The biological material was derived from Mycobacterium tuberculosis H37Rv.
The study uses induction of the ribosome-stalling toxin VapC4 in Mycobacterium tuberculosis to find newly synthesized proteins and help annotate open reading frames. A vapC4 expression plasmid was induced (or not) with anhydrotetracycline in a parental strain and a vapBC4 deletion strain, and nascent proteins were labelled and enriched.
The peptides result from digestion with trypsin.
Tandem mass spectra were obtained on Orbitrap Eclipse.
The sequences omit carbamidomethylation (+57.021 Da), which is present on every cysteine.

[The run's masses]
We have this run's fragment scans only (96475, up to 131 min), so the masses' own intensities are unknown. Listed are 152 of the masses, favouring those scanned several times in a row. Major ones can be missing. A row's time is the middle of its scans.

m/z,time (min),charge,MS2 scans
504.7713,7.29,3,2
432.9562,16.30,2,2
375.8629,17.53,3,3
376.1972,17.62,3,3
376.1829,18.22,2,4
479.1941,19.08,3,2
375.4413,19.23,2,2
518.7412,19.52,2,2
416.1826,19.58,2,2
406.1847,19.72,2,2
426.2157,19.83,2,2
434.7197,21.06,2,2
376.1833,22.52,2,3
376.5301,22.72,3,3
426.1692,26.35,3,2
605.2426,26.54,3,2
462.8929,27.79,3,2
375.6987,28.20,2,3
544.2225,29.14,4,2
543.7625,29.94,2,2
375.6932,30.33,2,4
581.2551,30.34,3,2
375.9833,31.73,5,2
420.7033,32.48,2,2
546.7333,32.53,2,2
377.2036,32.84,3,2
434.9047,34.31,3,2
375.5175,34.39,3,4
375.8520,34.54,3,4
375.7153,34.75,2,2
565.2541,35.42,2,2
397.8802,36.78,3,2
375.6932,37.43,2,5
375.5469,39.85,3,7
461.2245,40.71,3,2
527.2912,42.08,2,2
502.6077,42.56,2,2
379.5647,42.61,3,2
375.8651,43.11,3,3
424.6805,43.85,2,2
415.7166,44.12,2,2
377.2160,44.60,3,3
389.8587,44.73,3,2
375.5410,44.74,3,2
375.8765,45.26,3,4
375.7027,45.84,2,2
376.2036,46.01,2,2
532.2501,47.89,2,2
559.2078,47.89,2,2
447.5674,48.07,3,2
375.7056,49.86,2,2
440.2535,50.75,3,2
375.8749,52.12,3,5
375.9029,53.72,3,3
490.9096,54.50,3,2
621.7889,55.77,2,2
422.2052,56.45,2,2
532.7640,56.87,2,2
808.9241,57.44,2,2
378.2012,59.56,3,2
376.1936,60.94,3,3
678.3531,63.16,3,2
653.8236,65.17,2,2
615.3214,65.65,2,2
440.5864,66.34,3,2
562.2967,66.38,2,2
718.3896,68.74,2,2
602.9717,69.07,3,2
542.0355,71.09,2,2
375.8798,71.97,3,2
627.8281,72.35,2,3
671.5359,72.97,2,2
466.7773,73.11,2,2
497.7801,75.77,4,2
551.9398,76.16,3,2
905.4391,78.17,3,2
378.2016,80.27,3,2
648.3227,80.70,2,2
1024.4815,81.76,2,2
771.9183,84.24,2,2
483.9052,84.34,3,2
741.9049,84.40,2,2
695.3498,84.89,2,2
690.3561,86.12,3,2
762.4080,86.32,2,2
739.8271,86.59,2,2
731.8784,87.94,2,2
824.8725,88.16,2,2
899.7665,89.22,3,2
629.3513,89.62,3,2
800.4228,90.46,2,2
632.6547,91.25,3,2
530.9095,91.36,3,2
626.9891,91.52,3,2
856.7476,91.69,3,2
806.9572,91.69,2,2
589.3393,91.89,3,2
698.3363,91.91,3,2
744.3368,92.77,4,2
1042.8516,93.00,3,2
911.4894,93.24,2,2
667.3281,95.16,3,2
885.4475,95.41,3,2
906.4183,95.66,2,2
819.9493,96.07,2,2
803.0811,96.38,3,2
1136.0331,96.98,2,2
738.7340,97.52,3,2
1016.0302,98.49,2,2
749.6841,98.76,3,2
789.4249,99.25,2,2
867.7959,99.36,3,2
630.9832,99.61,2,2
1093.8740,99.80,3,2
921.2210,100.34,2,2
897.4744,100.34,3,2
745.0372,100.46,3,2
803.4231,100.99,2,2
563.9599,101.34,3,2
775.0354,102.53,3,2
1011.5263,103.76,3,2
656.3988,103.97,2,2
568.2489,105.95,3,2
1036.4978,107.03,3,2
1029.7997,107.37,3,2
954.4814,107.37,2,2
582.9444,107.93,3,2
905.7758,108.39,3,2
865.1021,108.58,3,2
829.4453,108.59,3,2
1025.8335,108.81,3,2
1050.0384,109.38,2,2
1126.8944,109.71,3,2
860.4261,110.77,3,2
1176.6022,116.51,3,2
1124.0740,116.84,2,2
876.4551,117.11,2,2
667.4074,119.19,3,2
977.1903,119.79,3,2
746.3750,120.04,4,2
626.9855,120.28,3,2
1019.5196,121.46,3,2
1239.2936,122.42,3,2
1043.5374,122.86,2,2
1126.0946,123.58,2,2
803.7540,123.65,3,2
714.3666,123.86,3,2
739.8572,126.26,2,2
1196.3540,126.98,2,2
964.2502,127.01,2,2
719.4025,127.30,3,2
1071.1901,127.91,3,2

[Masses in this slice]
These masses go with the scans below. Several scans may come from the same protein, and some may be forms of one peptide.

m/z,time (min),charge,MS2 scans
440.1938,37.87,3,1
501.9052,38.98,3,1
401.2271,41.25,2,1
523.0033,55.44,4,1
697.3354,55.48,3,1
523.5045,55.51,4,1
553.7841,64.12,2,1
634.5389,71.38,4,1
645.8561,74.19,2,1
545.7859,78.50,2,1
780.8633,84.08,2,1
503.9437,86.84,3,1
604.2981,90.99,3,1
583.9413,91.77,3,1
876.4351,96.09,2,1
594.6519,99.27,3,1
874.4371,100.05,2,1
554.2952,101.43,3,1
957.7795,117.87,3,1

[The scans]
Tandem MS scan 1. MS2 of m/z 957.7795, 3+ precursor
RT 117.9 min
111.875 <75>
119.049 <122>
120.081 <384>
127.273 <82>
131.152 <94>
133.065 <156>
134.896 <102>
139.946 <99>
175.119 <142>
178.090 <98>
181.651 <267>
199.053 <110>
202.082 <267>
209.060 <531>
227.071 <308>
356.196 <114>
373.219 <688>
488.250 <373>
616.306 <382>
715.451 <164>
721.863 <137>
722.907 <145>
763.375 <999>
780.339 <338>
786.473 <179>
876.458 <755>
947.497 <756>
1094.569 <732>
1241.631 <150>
Fragment assignments:
| m/z | ion |
|---|---|
| 175.119 | y1+ |
| 373.219 | y3+ |
| 488.250 | y4+ |
| 616.306 | y5+ |
| 763.375 | y6+ |
| 876.458 | y7+ |
| 947.497 | y8+ |
| 1094.569 | y9+ |
| 1241.631 | y10+ |
| 202.082 | b2+ |
| 780.339 | b14++ |
| 356.196 | y3-NH3+ |
| 120.081 | Imm-F |
Proposed sequence: SNVDDVQAHYDLSDAFFALFQDPTR (confidence 0.90)

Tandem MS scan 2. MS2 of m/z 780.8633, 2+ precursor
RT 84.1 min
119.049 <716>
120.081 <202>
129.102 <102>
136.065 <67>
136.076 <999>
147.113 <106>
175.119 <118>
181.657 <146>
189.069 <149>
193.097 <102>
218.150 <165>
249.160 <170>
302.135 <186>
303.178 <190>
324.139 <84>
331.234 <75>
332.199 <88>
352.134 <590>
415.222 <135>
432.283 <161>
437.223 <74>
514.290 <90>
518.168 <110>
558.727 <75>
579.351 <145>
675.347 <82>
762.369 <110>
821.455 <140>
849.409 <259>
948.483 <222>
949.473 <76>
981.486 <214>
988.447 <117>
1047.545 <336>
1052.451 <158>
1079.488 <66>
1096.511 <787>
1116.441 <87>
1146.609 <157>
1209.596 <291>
Fragment assignments:
| m/z | ion |
|---|---|
| 147.113 | y1+ |
| 218.150 | y2+ |
| 331.234 | y3+ |
| 432.283 | y4+ |
| 579.351 | y5+ |
| 821.455 | y7+ |
| 981.486 | y8+ |
| 1096.511 | y9+ |
| 1209.596 | y10+ |
| 189.069 | b2+ |
| 352.134 | b3+ |
| 129.102 | y1-H2O+ |
| 1079.488 | y9-NH3+ |
| 324.139 | a3+ |
| 518.168 | internal-DCNQ |
| 120.081 | Imm-F |
| 136.076 | Imm-Y |
Proposed sequence: MGYIDCNQFTLAK (confidence 0.99)
Probably mixed in: SDVLVVVSSGSIDGAR [z=2] - y1+ 175.119, b3+ 302.135, y3+ 303.178, b4+ 415.222, b5+ 514.290, y7+ 675.347, y9+ 849.409, y10+ 948.483, y11+ 1047.545, y12+ 1146.609

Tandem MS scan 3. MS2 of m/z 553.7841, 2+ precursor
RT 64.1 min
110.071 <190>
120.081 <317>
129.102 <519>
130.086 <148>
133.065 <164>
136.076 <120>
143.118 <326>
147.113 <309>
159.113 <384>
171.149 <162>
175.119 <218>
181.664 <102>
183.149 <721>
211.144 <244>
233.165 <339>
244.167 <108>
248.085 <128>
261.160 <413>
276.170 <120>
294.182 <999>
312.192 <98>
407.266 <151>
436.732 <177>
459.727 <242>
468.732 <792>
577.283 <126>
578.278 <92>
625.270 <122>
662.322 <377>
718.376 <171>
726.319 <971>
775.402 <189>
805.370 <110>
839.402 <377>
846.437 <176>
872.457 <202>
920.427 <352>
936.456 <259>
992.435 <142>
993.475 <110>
Fragment assignments:
| m/z | ion |
|---|---|
| 147.113 | y1+ |
| 625.270 | y5+ |
| 726.319 | y6+ |
| 839.402 | y7+ |
| 936.456 | y8+ |
| 468.732 | y8++ |
| 129.102 | y1-H2O+ |
| 130.086 | y1-NH3+ |
| 662.322 | y6-CH4SO+ |
| 775.402 | y7-CH4SO+ |
| 872.457 | y8-CH4SO+ |
| 436.732 | y8-CH4SO++ |
| 459.727 | y8-H2O++ |
| 143.118 | a2+ |
| 294.182 | internal-PLT-H2O |
| 312.192 | internal-PLT |
Proposed sequence: GIPLTMEM[+15.9949]AK (confidence 0.60) / GIPLTM[+15.9949]EMAK (confidence 0.35)
Localization is not certain.

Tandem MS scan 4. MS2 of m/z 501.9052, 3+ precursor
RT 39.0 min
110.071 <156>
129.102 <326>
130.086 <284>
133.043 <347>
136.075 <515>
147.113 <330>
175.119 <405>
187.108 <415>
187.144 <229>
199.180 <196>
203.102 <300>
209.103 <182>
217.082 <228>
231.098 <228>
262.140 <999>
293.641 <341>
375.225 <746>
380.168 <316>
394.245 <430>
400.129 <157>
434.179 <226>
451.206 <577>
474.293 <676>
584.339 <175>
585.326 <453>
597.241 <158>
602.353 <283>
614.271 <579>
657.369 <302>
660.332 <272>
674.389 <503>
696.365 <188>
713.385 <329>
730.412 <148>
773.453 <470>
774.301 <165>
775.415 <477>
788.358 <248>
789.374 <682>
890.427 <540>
Fragment assignments:
| m/z | ion |
|---|---|
| 147.113 | y1+ |
| 262.140 | y2+ |
| 375.225 | y3+ |
| 474.293 | y4+ |
| 602.353 | y5+ |
| 730.412 | y6+ |
| 380.168 | b3+ |
| 451.206 | b4+ |
| 614.271 | b5+ |
| 774.301 | b6+ |
| 129.102 | y1-H2O+ |
| 130.086 | y1-NH3+ |
| 584.339 | y5-H2O+ |
| 585.326 | y5-NH3+ |
| 713.385 | y6-NH3+ |
| 434.179 | b4-NH3+ |
| 597.241 | b5-NH3+ |
| 209.103 | internal-HA |
| 110.071 | Imm-H |
| 133.043 | Imm-C(cam) |
| 136.075 | Imm-Y |
Proposed sequence: NQHAYCQQVLDK (confidence 0.99)

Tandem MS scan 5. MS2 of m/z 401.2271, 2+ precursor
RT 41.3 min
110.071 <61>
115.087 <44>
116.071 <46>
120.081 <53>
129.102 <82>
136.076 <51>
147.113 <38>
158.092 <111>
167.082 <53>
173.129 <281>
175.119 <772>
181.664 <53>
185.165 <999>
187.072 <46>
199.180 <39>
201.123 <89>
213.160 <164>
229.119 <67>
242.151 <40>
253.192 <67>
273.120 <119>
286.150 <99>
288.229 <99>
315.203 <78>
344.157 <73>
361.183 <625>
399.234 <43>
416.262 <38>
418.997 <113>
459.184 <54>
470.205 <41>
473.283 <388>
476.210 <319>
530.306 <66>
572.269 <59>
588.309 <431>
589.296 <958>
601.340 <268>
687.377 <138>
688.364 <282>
Fragment assignments:
| m/z | ion |
|---|---|
| 175.119 | y1+ |
| 361.183 | y3+ |
| 476.210 | y4+ |
| 589.296 | y5+ |
| 688.364 | y6+ |
| 213.160 | b2+ |
| 158.092 | y1-NH3+ |
| 273.120 | y2-NH3+ |
| 344.157 | y3-NH3+ |
| 459.184 | y4-NH3+ |
| 572.269 | y5-NH3+ |
| 185.165 | a2+ |
| 187.072 | internal-DA |
| 201.123 | internal-ID-CO |
| 229.119 | internal-ID |
Proposed sequence: IVIDADR (confidence 0.99)

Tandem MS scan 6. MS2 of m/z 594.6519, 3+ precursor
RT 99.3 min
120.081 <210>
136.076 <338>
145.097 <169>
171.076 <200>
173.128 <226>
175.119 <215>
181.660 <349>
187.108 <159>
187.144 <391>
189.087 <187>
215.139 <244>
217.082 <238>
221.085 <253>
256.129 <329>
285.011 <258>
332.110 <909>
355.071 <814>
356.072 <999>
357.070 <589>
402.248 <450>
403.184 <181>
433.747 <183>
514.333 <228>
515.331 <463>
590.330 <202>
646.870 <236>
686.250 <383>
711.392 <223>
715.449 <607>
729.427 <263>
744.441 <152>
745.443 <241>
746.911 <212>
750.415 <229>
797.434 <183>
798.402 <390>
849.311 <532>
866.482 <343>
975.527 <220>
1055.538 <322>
Fragment assignments:
| m/z | ion |
|---|---|
| 175.119 | y1+ |
| 402.248 | y4+ |
| 729.427 | y7+ |
| 866.482 | y8+ |
| 433.747 | y8++ |
| 590.330 | y11++ |
| 646.870 | y12++ |
| 711.392 | y13++ |
| 746.911 | y14++ |
| 797.434 | y15++ |
| 189.087 | b2+ |
| 171.076 | b2-H2O+ |
| 403.184 | internal-TTAE |
Proposed sequence: STTAELAELHDLVGGLR (confidence 0.95)

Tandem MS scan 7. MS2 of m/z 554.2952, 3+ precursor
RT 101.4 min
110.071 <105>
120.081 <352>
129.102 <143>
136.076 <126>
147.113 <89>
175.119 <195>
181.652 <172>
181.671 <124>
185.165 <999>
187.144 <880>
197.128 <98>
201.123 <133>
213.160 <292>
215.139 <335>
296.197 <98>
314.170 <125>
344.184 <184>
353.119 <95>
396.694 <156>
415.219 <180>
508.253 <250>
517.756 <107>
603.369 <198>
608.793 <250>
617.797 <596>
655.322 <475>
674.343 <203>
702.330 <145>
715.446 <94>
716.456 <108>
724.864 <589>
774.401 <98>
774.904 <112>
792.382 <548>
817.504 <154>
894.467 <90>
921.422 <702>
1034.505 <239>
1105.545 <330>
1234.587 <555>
Fragment assignments:
| m/z | ion |
|---|---|
| 175.119 | y1+ |
| 508.253 | y4+ |
| 655.322 | y5+ |
| 792.382 | y6+ |
| 396.694 | y6++ |
| 921.422 | y7+ |
| 1034.505 | y8+ |
| 517.756 | y8++ |
| 1105.545 | y9+ |
| 1234.587 | y10+ |
| 617.797 | y10++ |
| 674.343 | y11++ |
| 724.864 | y12++ |
| 774.401 | y13++ |
| 213.160 | b2+ |
| 608.793 | y10-H2O++ |
| 296.197 | b3-H2O+ |
| 185.165 | a2+ |
| 187.144 | internal-TI-CO |
| 197.128 | internal-TI-H2O |
| 201.123 | internal-VT |
| 215.139 | internal-TI |
| 314.170 | internal-IEA |
| 344.184 | internal-TIE |
| 415.219 | internal-TIEA |
| 110.071 | Imm-H |
| 120.081 | Imm-F |
| 774.904 | y13++ M+1 |
Proposed sequence: IVTIEAIEHFGFER (confidence 0.99)

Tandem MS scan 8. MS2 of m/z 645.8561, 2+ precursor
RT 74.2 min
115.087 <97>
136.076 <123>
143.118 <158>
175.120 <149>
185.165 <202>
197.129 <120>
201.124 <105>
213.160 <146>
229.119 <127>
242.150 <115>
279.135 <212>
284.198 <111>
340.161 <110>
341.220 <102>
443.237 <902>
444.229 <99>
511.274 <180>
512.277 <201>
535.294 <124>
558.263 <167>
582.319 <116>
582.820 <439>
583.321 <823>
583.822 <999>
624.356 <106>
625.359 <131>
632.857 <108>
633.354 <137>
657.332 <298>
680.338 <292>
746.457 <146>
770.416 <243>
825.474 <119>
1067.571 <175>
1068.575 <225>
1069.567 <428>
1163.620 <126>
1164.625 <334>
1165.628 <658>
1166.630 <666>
Fragment assignments:
| m/z | ion |
|---|---|
| 175.120 | y1+ |
| 680.338 | y6+ |
| 213.160 | b2+ |
| 284.198 | b3+ |
| 185.165 | a2+ |
| 136.076 | Imm-Y |
Proposed sequence: LVAIVDPTGSYR (confidence 0.90)

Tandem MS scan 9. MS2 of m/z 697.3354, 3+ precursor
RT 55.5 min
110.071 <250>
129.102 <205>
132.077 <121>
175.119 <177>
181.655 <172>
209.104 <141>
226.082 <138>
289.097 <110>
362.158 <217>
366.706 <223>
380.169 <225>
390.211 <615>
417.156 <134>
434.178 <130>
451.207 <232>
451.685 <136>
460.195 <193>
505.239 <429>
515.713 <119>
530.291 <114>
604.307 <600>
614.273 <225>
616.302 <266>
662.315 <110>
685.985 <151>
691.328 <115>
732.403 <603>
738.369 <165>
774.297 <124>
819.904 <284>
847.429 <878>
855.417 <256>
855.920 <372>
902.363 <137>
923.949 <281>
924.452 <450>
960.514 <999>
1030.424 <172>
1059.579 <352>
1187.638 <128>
Fragment assignments:
| m/z | ion |
|---|---|
| 175.119 | y1+ |
| 390.211 | y3+ |
| 505.239 | y4+ |
| 604.307 | y5+ |
| 732.403 | y6+ |
| 366.706 | y6++ |
| 847.429 | y7+ |
| 960.514 | y8+ |
| 1059.579 | y9+ |
| 530.291 | y9++ |
| 1187.638 | y10+ |
| 738.369 | y12++ |
| 819.904 | y13++ |
| 855.417 | y14++ |
| 923.949 | y15++ |
| 616.302 | y15+++ |
| 380.169 | b3+ |
| 451.207 | b4+ |
| 614.273 | b5+ |
| 774.297 | b6+ |
| 902.363 | b7+ |
| 451.685 | b7++ |
| 1030.424 | b8+ |
| 515.713 | b8++ |
| 226.082 | b2-NH3+ |
| 362.158 | b3-H2O+ |
| 434.178 | b4-NH3+ |
| 691.328 | parent-NH3+++ |
| 209.104 | internal-HA |
| 289.097 | internal-CQ |
| 417.156 | internal-CQQ |
| 110.071 | Imm-H |
| 855.920 | y14++ M+1 |
| 924.452 | y15++ M+1 |
Proposed sequence: NQHAYCQQVLDKVDTNR selected as M+1 (confidence 0.99)

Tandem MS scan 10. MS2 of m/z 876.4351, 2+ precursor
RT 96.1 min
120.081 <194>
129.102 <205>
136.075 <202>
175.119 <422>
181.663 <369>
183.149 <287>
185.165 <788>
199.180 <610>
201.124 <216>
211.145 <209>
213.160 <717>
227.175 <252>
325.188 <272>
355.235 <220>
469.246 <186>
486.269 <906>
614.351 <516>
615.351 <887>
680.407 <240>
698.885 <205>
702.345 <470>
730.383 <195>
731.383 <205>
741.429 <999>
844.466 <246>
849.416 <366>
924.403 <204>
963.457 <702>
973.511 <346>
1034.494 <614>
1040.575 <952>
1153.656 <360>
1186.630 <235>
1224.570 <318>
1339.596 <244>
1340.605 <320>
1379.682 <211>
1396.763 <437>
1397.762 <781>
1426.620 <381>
Fragment assignments:
| m/z | ion |
|---|---|
| 175.119 | y1+ |
| 486.269 | y4+ |
| 702.345 | y6+ |
| 849.416 | y7+ |
| 963.457 | y8+ |
| 1034.494 | y9+ |
| 1224.570 | y10+ |
| 1339.596 | y11+ |
| 1426.620 | y12+ |
| 213.160 | b2+ |
| 469.246 | y4-NH3+ |
| 185.165 | a2+ |
| 120.081 | Imm-F |
| 1340.605 | y11+ M+1 |
Proposed sequence: VLLSDW[+3.9949]ANFSEPVDR (confidence 0.90)

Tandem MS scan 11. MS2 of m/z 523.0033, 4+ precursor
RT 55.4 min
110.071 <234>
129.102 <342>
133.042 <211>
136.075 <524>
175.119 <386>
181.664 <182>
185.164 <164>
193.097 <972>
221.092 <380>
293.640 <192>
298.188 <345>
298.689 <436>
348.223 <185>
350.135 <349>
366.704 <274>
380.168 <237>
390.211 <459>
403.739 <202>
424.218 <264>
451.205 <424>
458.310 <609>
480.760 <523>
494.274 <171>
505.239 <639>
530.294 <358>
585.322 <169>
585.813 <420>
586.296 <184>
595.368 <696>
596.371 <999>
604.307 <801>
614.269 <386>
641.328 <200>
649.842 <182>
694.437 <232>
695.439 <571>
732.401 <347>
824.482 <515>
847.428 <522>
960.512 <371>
Against scan 4, this peptide measures about 585.29 Da heavier. The peaks in common include that scan's b3+, b4+ and b5+. Moved by the same mass: that scan's y1+ to 732.401 (y6+ here), y2+ to 847.428 (y7+ here), y3+ to 960.512 (y8+ here).
Fragment assignments:
| m/z | ion |
|---|---|
| 175.119 | y1+ |
| 390.211 | y3+ |
| 505.239 | y4+ |
| 604.307 | y5+ |
| 732.401 | y6+ |
| 366.704 | y6++ |
| 847.428 | y7+ |
| 424.218 | y7++ |
| 960.512 | y8+ |
| 480.760 | y8++ |
| 530.294 | y9++ |
| 380.168 | b3+ |
| 451.205 | b4+ |
| 614.269 | b5+ |
| 586.296 | y5-H2O+ |
| 585.322 | y10-H2O++ |
| 585.813 | y10-NH3++ |
| 649.842 | y11-NH3++ |
| 110.071 | Imm-H |
| 133.042 | Imm-C(cam) |
| 136.075 | Imm-Y |
Proposed sequence: NQHAYCQQVLDKVDTNR (confidence 0.99)
Probably mixed in: GYEVHGLIR [z=2] - b2+ 221.092, b3+ 350.135, y4+ 458.310, y5+ 595.368, y6+ 694.437

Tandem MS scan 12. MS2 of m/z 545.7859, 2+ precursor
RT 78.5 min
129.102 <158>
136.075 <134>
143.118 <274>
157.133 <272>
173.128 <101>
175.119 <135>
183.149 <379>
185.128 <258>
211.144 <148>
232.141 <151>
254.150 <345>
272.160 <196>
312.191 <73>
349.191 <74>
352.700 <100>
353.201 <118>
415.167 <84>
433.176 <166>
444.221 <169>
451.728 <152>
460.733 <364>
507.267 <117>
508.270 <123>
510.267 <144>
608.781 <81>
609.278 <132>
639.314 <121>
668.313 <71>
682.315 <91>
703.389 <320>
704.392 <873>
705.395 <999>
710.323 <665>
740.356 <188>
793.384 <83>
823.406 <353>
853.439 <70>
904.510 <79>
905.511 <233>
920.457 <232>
Fragment assignments:
| m/z | ion |
|---|---|
| 349.191 | y3+ |
| 609.278 | y5+ |
| 710.323 | y6+ |
| 823.406 | y7+ |
| 920.457 | y8+ |
| 460.733 | y8++ |
| 129.102 | y1-H2O+ |
| 451.728 | y8-H2O++ |
| 508.270 | y9-H2O++ |
| 143.118 | a2+ |
| 312.191 | internal-PLT |
Proposed sequence: GIPLTMEMAK (confidence 0.99)
Probably mixed in: QQQELGVLTEATYR [z=3] - y1+ 175.119, y4+ 510.267, y5+ 639.314, y6+ 740.356, y7+ 853.439

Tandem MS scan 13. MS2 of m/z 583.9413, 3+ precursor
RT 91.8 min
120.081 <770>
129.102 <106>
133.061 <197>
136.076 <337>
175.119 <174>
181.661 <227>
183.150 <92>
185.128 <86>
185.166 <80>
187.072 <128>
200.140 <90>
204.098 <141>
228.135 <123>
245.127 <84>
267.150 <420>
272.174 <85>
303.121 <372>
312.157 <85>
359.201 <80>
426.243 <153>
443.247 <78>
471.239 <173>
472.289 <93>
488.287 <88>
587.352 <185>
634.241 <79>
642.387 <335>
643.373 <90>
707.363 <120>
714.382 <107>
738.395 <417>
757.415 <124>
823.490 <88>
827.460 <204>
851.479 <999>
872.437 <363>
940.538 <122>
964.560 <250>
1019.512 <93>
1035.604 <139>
Fragment assignments: -
Proposed sequence: no confident match

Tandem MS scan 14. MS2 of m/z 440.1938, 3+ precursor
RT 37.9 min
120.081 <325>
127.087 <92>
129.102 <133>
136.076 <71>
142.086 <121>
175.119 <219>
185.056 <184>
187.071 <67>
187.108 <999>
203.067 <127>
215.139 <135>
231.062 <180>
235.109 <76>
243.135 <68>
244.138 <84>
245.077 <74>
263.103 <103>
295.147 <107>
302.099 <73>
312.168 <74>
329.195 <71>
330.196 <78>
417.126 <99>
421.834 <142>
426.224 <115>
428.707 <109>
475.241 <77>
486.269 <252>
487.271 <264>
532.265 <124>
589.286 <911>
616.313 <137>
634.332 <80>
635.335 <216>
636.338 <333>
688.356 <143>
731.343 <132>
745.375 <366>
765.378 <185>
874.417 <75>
Fragment assignments:
| m/z | ion |
|---|---|
| 475.241 | y3+ |
| 532.265 | y4+ |
| 589.286 | y5+ |
| 295.147 | y5++ |
| 688.356 | y6+ |
| 745.375 | y7+ |
| 874.417 | y8+ |
| 428.707 | y8-H2O++ |
| 187.108 | a2+ |
| 187.071 | internal-EG |
| 203.067 | internal-DD-CO |
| 231.062 | internal-DD |
| 245.077 | internal-DE |
| 302.099 | internal-DEG |
| 417.126 | internal-DDEG |
| 136.076 | Imm-Y |
Proposed sequence: DVDDEGVGGHRY (confidence 0.99)

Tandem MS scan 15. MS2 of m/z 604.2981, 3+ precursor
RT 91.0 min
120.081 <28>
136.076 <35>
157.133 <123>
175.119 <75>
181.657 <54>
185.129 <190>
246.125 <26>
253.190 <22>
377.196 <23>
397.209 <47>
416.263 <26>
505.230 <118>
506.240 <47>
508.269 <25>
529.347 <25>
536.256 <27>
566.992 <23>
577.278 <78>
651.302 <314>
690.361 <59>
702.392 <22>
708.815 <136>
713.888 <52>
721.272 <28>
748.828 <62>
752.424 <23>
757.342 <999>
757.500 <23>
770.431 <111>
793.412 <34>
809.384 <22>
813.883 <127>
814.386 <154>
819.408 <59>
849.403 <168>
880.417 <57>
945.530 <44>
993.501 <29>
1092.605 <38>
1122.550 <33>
Fragment assignments:
| m/z | ion |
|---|---|
| 175.119 | y1+ |
| 508.269 | y3+ |
| 793.412 | y5+ |
| 397.209 | y5++ |
| 536.256 | y7++ |
| 651.302 | y9++ |
| 708.815 | y10++ |
| 757.342 | y11++ |
| 505.230 | y11+++ |
| 813.883 | y12++ |
| 849.403 | y13++ |
| 185.129 | b2+ |
| 246.125 | y3-NH3++ |
| 748.828 | y11-NH3++ |
| 157.133 | a2+ |
| 721.272 | internal-PDTEYD |
| 120.081 | Imm-F |
| 136.076 | Imm-Y |
| 814.386 | y12++ M+1 |
Proposed sequence: IAIPDTEYDREFWR (confidence 0.99)

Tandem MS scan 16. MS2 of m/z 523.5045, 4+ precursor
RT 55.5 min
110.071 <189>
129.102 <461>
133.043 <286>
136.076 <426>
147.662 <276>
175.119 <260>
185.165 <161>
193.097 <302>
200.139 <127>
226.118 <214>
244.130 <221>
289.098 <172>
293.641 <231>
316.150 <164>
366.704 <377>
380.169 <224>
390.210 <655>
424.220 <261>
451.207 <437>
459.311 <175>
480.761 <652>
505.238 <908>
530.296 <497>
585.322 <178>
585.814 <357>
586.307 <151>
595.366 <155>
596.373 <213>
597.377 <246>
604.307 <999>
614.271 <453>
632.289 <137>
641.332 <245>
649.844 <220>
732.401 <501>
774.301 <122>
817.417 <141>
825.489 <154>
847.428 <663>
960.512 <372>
Fragment assignments:
| m/z | ion |
|---|---|
| 175.119 | y1+ |
| 390.210 | y3+ |
| 505.238 | y4+ |
| 604.307 | y5+ |
| 732.401 | y6+ |
| 366.704 | y6++ |
| 847.428 | y7+ |
| 424.220 | y7++ |
| 960.512 | y8+ |
| 480.761 | y8++ |
| 530.296 | y9++ |
| 380.169 | b3+ |
| 451.207 | b4+ |
| 614.271 | b5+ |
| 774.301 | b6+ |
| 585.322 | y10-H2O++ |
| 585.814 | y10-NH3++ |
| 649.844 | y11-NH3++ |
| 244.130 | internal-DK |
| 289.098 | internal-CQ |
| 316.150 | internal-VDT |
| 110.071 | Imm-H |
| 133.043 | Imm-C(cam) |
| 136.076 | Imm-Y |
Proposed sequence: NQHAYCQQVLDKVDTNR selected as M+2 (confidence 0.99)

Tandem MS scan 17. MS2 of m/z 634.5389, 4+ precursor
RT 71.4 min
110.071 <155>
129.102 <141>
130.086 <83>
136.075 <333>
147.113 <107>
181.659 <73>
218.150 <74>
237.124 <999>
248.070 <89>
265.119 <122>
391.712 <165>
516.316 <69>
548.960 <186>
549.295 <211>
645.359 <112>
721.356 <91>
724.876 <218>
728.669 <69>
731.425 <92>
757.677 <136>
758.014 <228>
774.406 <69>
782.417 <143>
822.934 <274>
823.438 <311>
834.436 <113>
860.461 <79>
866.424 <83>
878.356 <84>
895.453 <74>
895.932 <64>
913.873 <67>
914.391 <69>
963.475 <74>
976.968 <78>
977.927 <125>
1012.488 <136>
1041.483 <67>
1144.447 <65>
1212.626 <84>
Fragment assignments:
| m/z | ion |
|---|---|
| 147.113 | y1+ |
| 218.150 | y2+ |
| 516.316 | y5+ |
| 645.359 | y6+ |
| 782.417 | y7+ |
| 391.712 | y7++ |
| 976.968 | y16++ |
| 1012.488 | y17++ |
| 728.669 | y18+++ |
| 757.677 | y19+++ |
| 265.119 | b2+ |
| 129.102 | y1-H2O+ |
| 130.086 | y1-NH3+ |
| 237.124 | a2+ |
| 248.070 | internal-SC |
| 110.071 | Imm-H |
| 136.075 | Imm-Y |
| 758.014 | y19+++ M+1 |
Proposed sequence: TYSCAYFERDDMTLHEAQVAK (confidence 0.90)

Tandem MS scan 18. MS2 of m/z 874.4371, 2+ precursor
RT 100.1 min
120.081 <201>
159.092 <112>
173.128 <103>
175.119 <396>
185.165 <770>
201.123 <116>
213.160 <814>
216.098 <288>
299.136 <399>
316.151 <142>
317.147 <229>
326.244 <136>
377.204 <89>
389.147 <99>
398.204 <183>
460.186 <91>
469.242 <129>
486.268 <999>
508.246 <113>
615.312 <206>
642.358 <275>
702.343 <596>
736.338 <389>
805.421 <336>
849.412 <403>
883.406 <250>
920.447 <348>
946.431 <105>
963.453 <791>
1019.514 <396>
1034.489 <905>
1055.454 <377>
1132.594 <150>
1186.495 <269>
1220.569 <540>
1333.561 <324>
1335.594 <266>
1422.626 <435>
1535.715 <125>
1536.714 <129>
Relative to scan 10, this peptide measures about 4.00 Da lighter. Shared peaks include that scan's b2+, y1+, y4+, y6+, y7+, y8+ and y9+. Moved by the same mass: that scan's y10+ to 1220.569, y11+ to 1335.594, y12+ to 1422.626.
Fragment assignments:
| m/z | ion |
|---|---|
| 175.119 | y1+ |
| 486.268 | y4+ |
| 615.312 | y5+ |
| 702.343 | y6+ |
| 849.412 | y7+ |
| 963.453 | y8+ |
| 1034.489 | y9+ |
| 1220.569 | y10+ |
| 1335.594 | y11+ |
| 1422.626 | y12+ |
| 1535.715 | y13+ |
| 213.160 | b2+ |
| 326.244 | b3+ |
| 469.242 | y4-NH3+ |
| 946.431 | y8-NH3+ |
| 185.165 | a2+ |
| 173.128 | internal-LS-CO |
| 201.123 | internal-LS |
| 316.151 | internal-LSD |
| 389.147 | internal-SDW |
| 460.186 | internal-SDWA |
| 120.081 | Imm-F |
| 159.092 | Imm-W |
| 1536.714 | y13+ M+1 |
Proposed sequence: VLLSDWANFSEPVDR (confidence 0.99)
Probably mixed in: SQTVFMGDFPMMTEK [z=2] - b2+ 216.098, b3+ 317.147, y3+ 377.204, y4+ 508.246, y6+ 736.338, y7+ 883.406, y9+ 1055.454, y10+ 1186.495, y11+ 1333.561

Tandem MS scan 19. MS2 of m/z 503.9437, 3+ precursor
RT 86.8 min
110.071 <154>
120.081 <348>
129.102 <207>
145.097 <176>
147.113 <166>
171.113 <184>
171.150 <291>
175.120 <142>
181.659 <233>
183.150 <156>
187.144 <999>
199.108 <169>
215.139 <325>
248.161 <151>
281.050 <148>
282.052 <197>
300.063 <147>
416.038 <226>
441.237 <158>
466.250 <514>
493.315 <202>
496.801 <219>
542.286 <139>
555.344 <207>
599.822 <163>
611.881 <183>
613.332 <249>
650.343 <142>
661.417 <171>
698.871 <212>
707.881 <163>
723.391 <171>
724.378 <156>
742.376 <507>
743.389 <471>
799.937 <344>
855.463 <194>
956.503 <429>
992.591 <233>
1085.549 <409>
Fragment assignments:
| m/z | ion |
|---|---|
| 147.113 | y1+ |
| 248.161 | y2+ |
| 613.332 | y5+ |
| 742.376 | y6+ |
| 855.463 | y7+ |
| 956.503 | y8+ |
| 1085.549 | y9+ |
| 599.822 | y10++ |
| 650.343 | y11++ |
| 698.871 | y12++ |
| 466.250 | y12+++ |
| 129.102 | y1-H2O+ |
| 183.150 | a2+ |
| 441.237 | internal-PTIE |
| 542.286 | internal-PTIET |
| 110.071 | Imm-H |
Proposed sequence: LPTIETIEEHVTK (confidence 0.99)

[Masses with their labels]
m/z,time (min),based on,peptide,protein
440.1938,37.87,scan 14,DVDDEGVGGHRY,Rv0250c
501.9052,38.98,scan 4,NQHAYCQQVLDK,mmaA3
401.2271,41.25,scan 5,IVIDADR,Rv0250c
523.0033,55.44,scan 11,NQHAYCQQVLDKVDTNR,mmaA3
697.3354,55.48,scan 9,NQHAYCQQVLDKVDTNR selected as M+1,mmaA3
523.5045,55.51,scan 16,NQHAYCQQVLDKVDTNR selected as M+2,mmaA3
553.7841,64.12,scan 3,GIPLTMEM[+15.9949]AK (site uncertain),mmaA3
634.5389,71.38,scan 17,TYSCAYFERDDMTLHEAQVAK,mmaA3
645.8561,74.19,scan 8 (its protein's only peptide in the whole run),LVAIVDPTGSYR,Cyclase (O53929) (rests on one peptide)
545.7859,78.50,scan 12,GIPLTMEMAK,mmaA3
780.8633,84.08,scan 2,MGYIDCNQFTLAK,mmaA3
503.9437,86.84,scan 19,LPTIETIEEHVTK,mmaA3
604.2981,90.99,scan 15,IAIPDTEYDREFWR,Rv0250c
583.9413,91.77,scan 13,unlabelled,-
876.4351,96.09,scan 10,VLLSDW[+3.9949]ANFSEPVDR,mmaA3
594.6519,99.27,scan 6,STTAELAELHDLVGGLR,Rv0250c
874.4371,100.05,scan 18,VLLSDWANFSEPVDR,mmaA3
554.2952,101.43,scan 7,IVTIEAIEHFGFER,mmaA3
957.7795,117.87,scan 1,SNVDDVQAHYDLSDAFFALFQDPTR,mmaA3

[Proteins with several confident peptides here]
- Scans 1, 2, 3, 4, 7, 9, 10, 11, 12, 16, 17, 18 and 19: 9 peptides of Methoxy mycolic acid synthase MmaA3 (mmaA3, P0CH91). These scans cover residues 13-58, 104-120, 124-152, 187-196, 211-223 and 281-293 of its 293 residues.
- Scans 5, 6, 14 and 15: 4 peptides of Uncharacterized protein Rv0250c (Rv0250c, O53672). These scans cover residues 2-18, 37-43 and 72-97 of its 97 residues.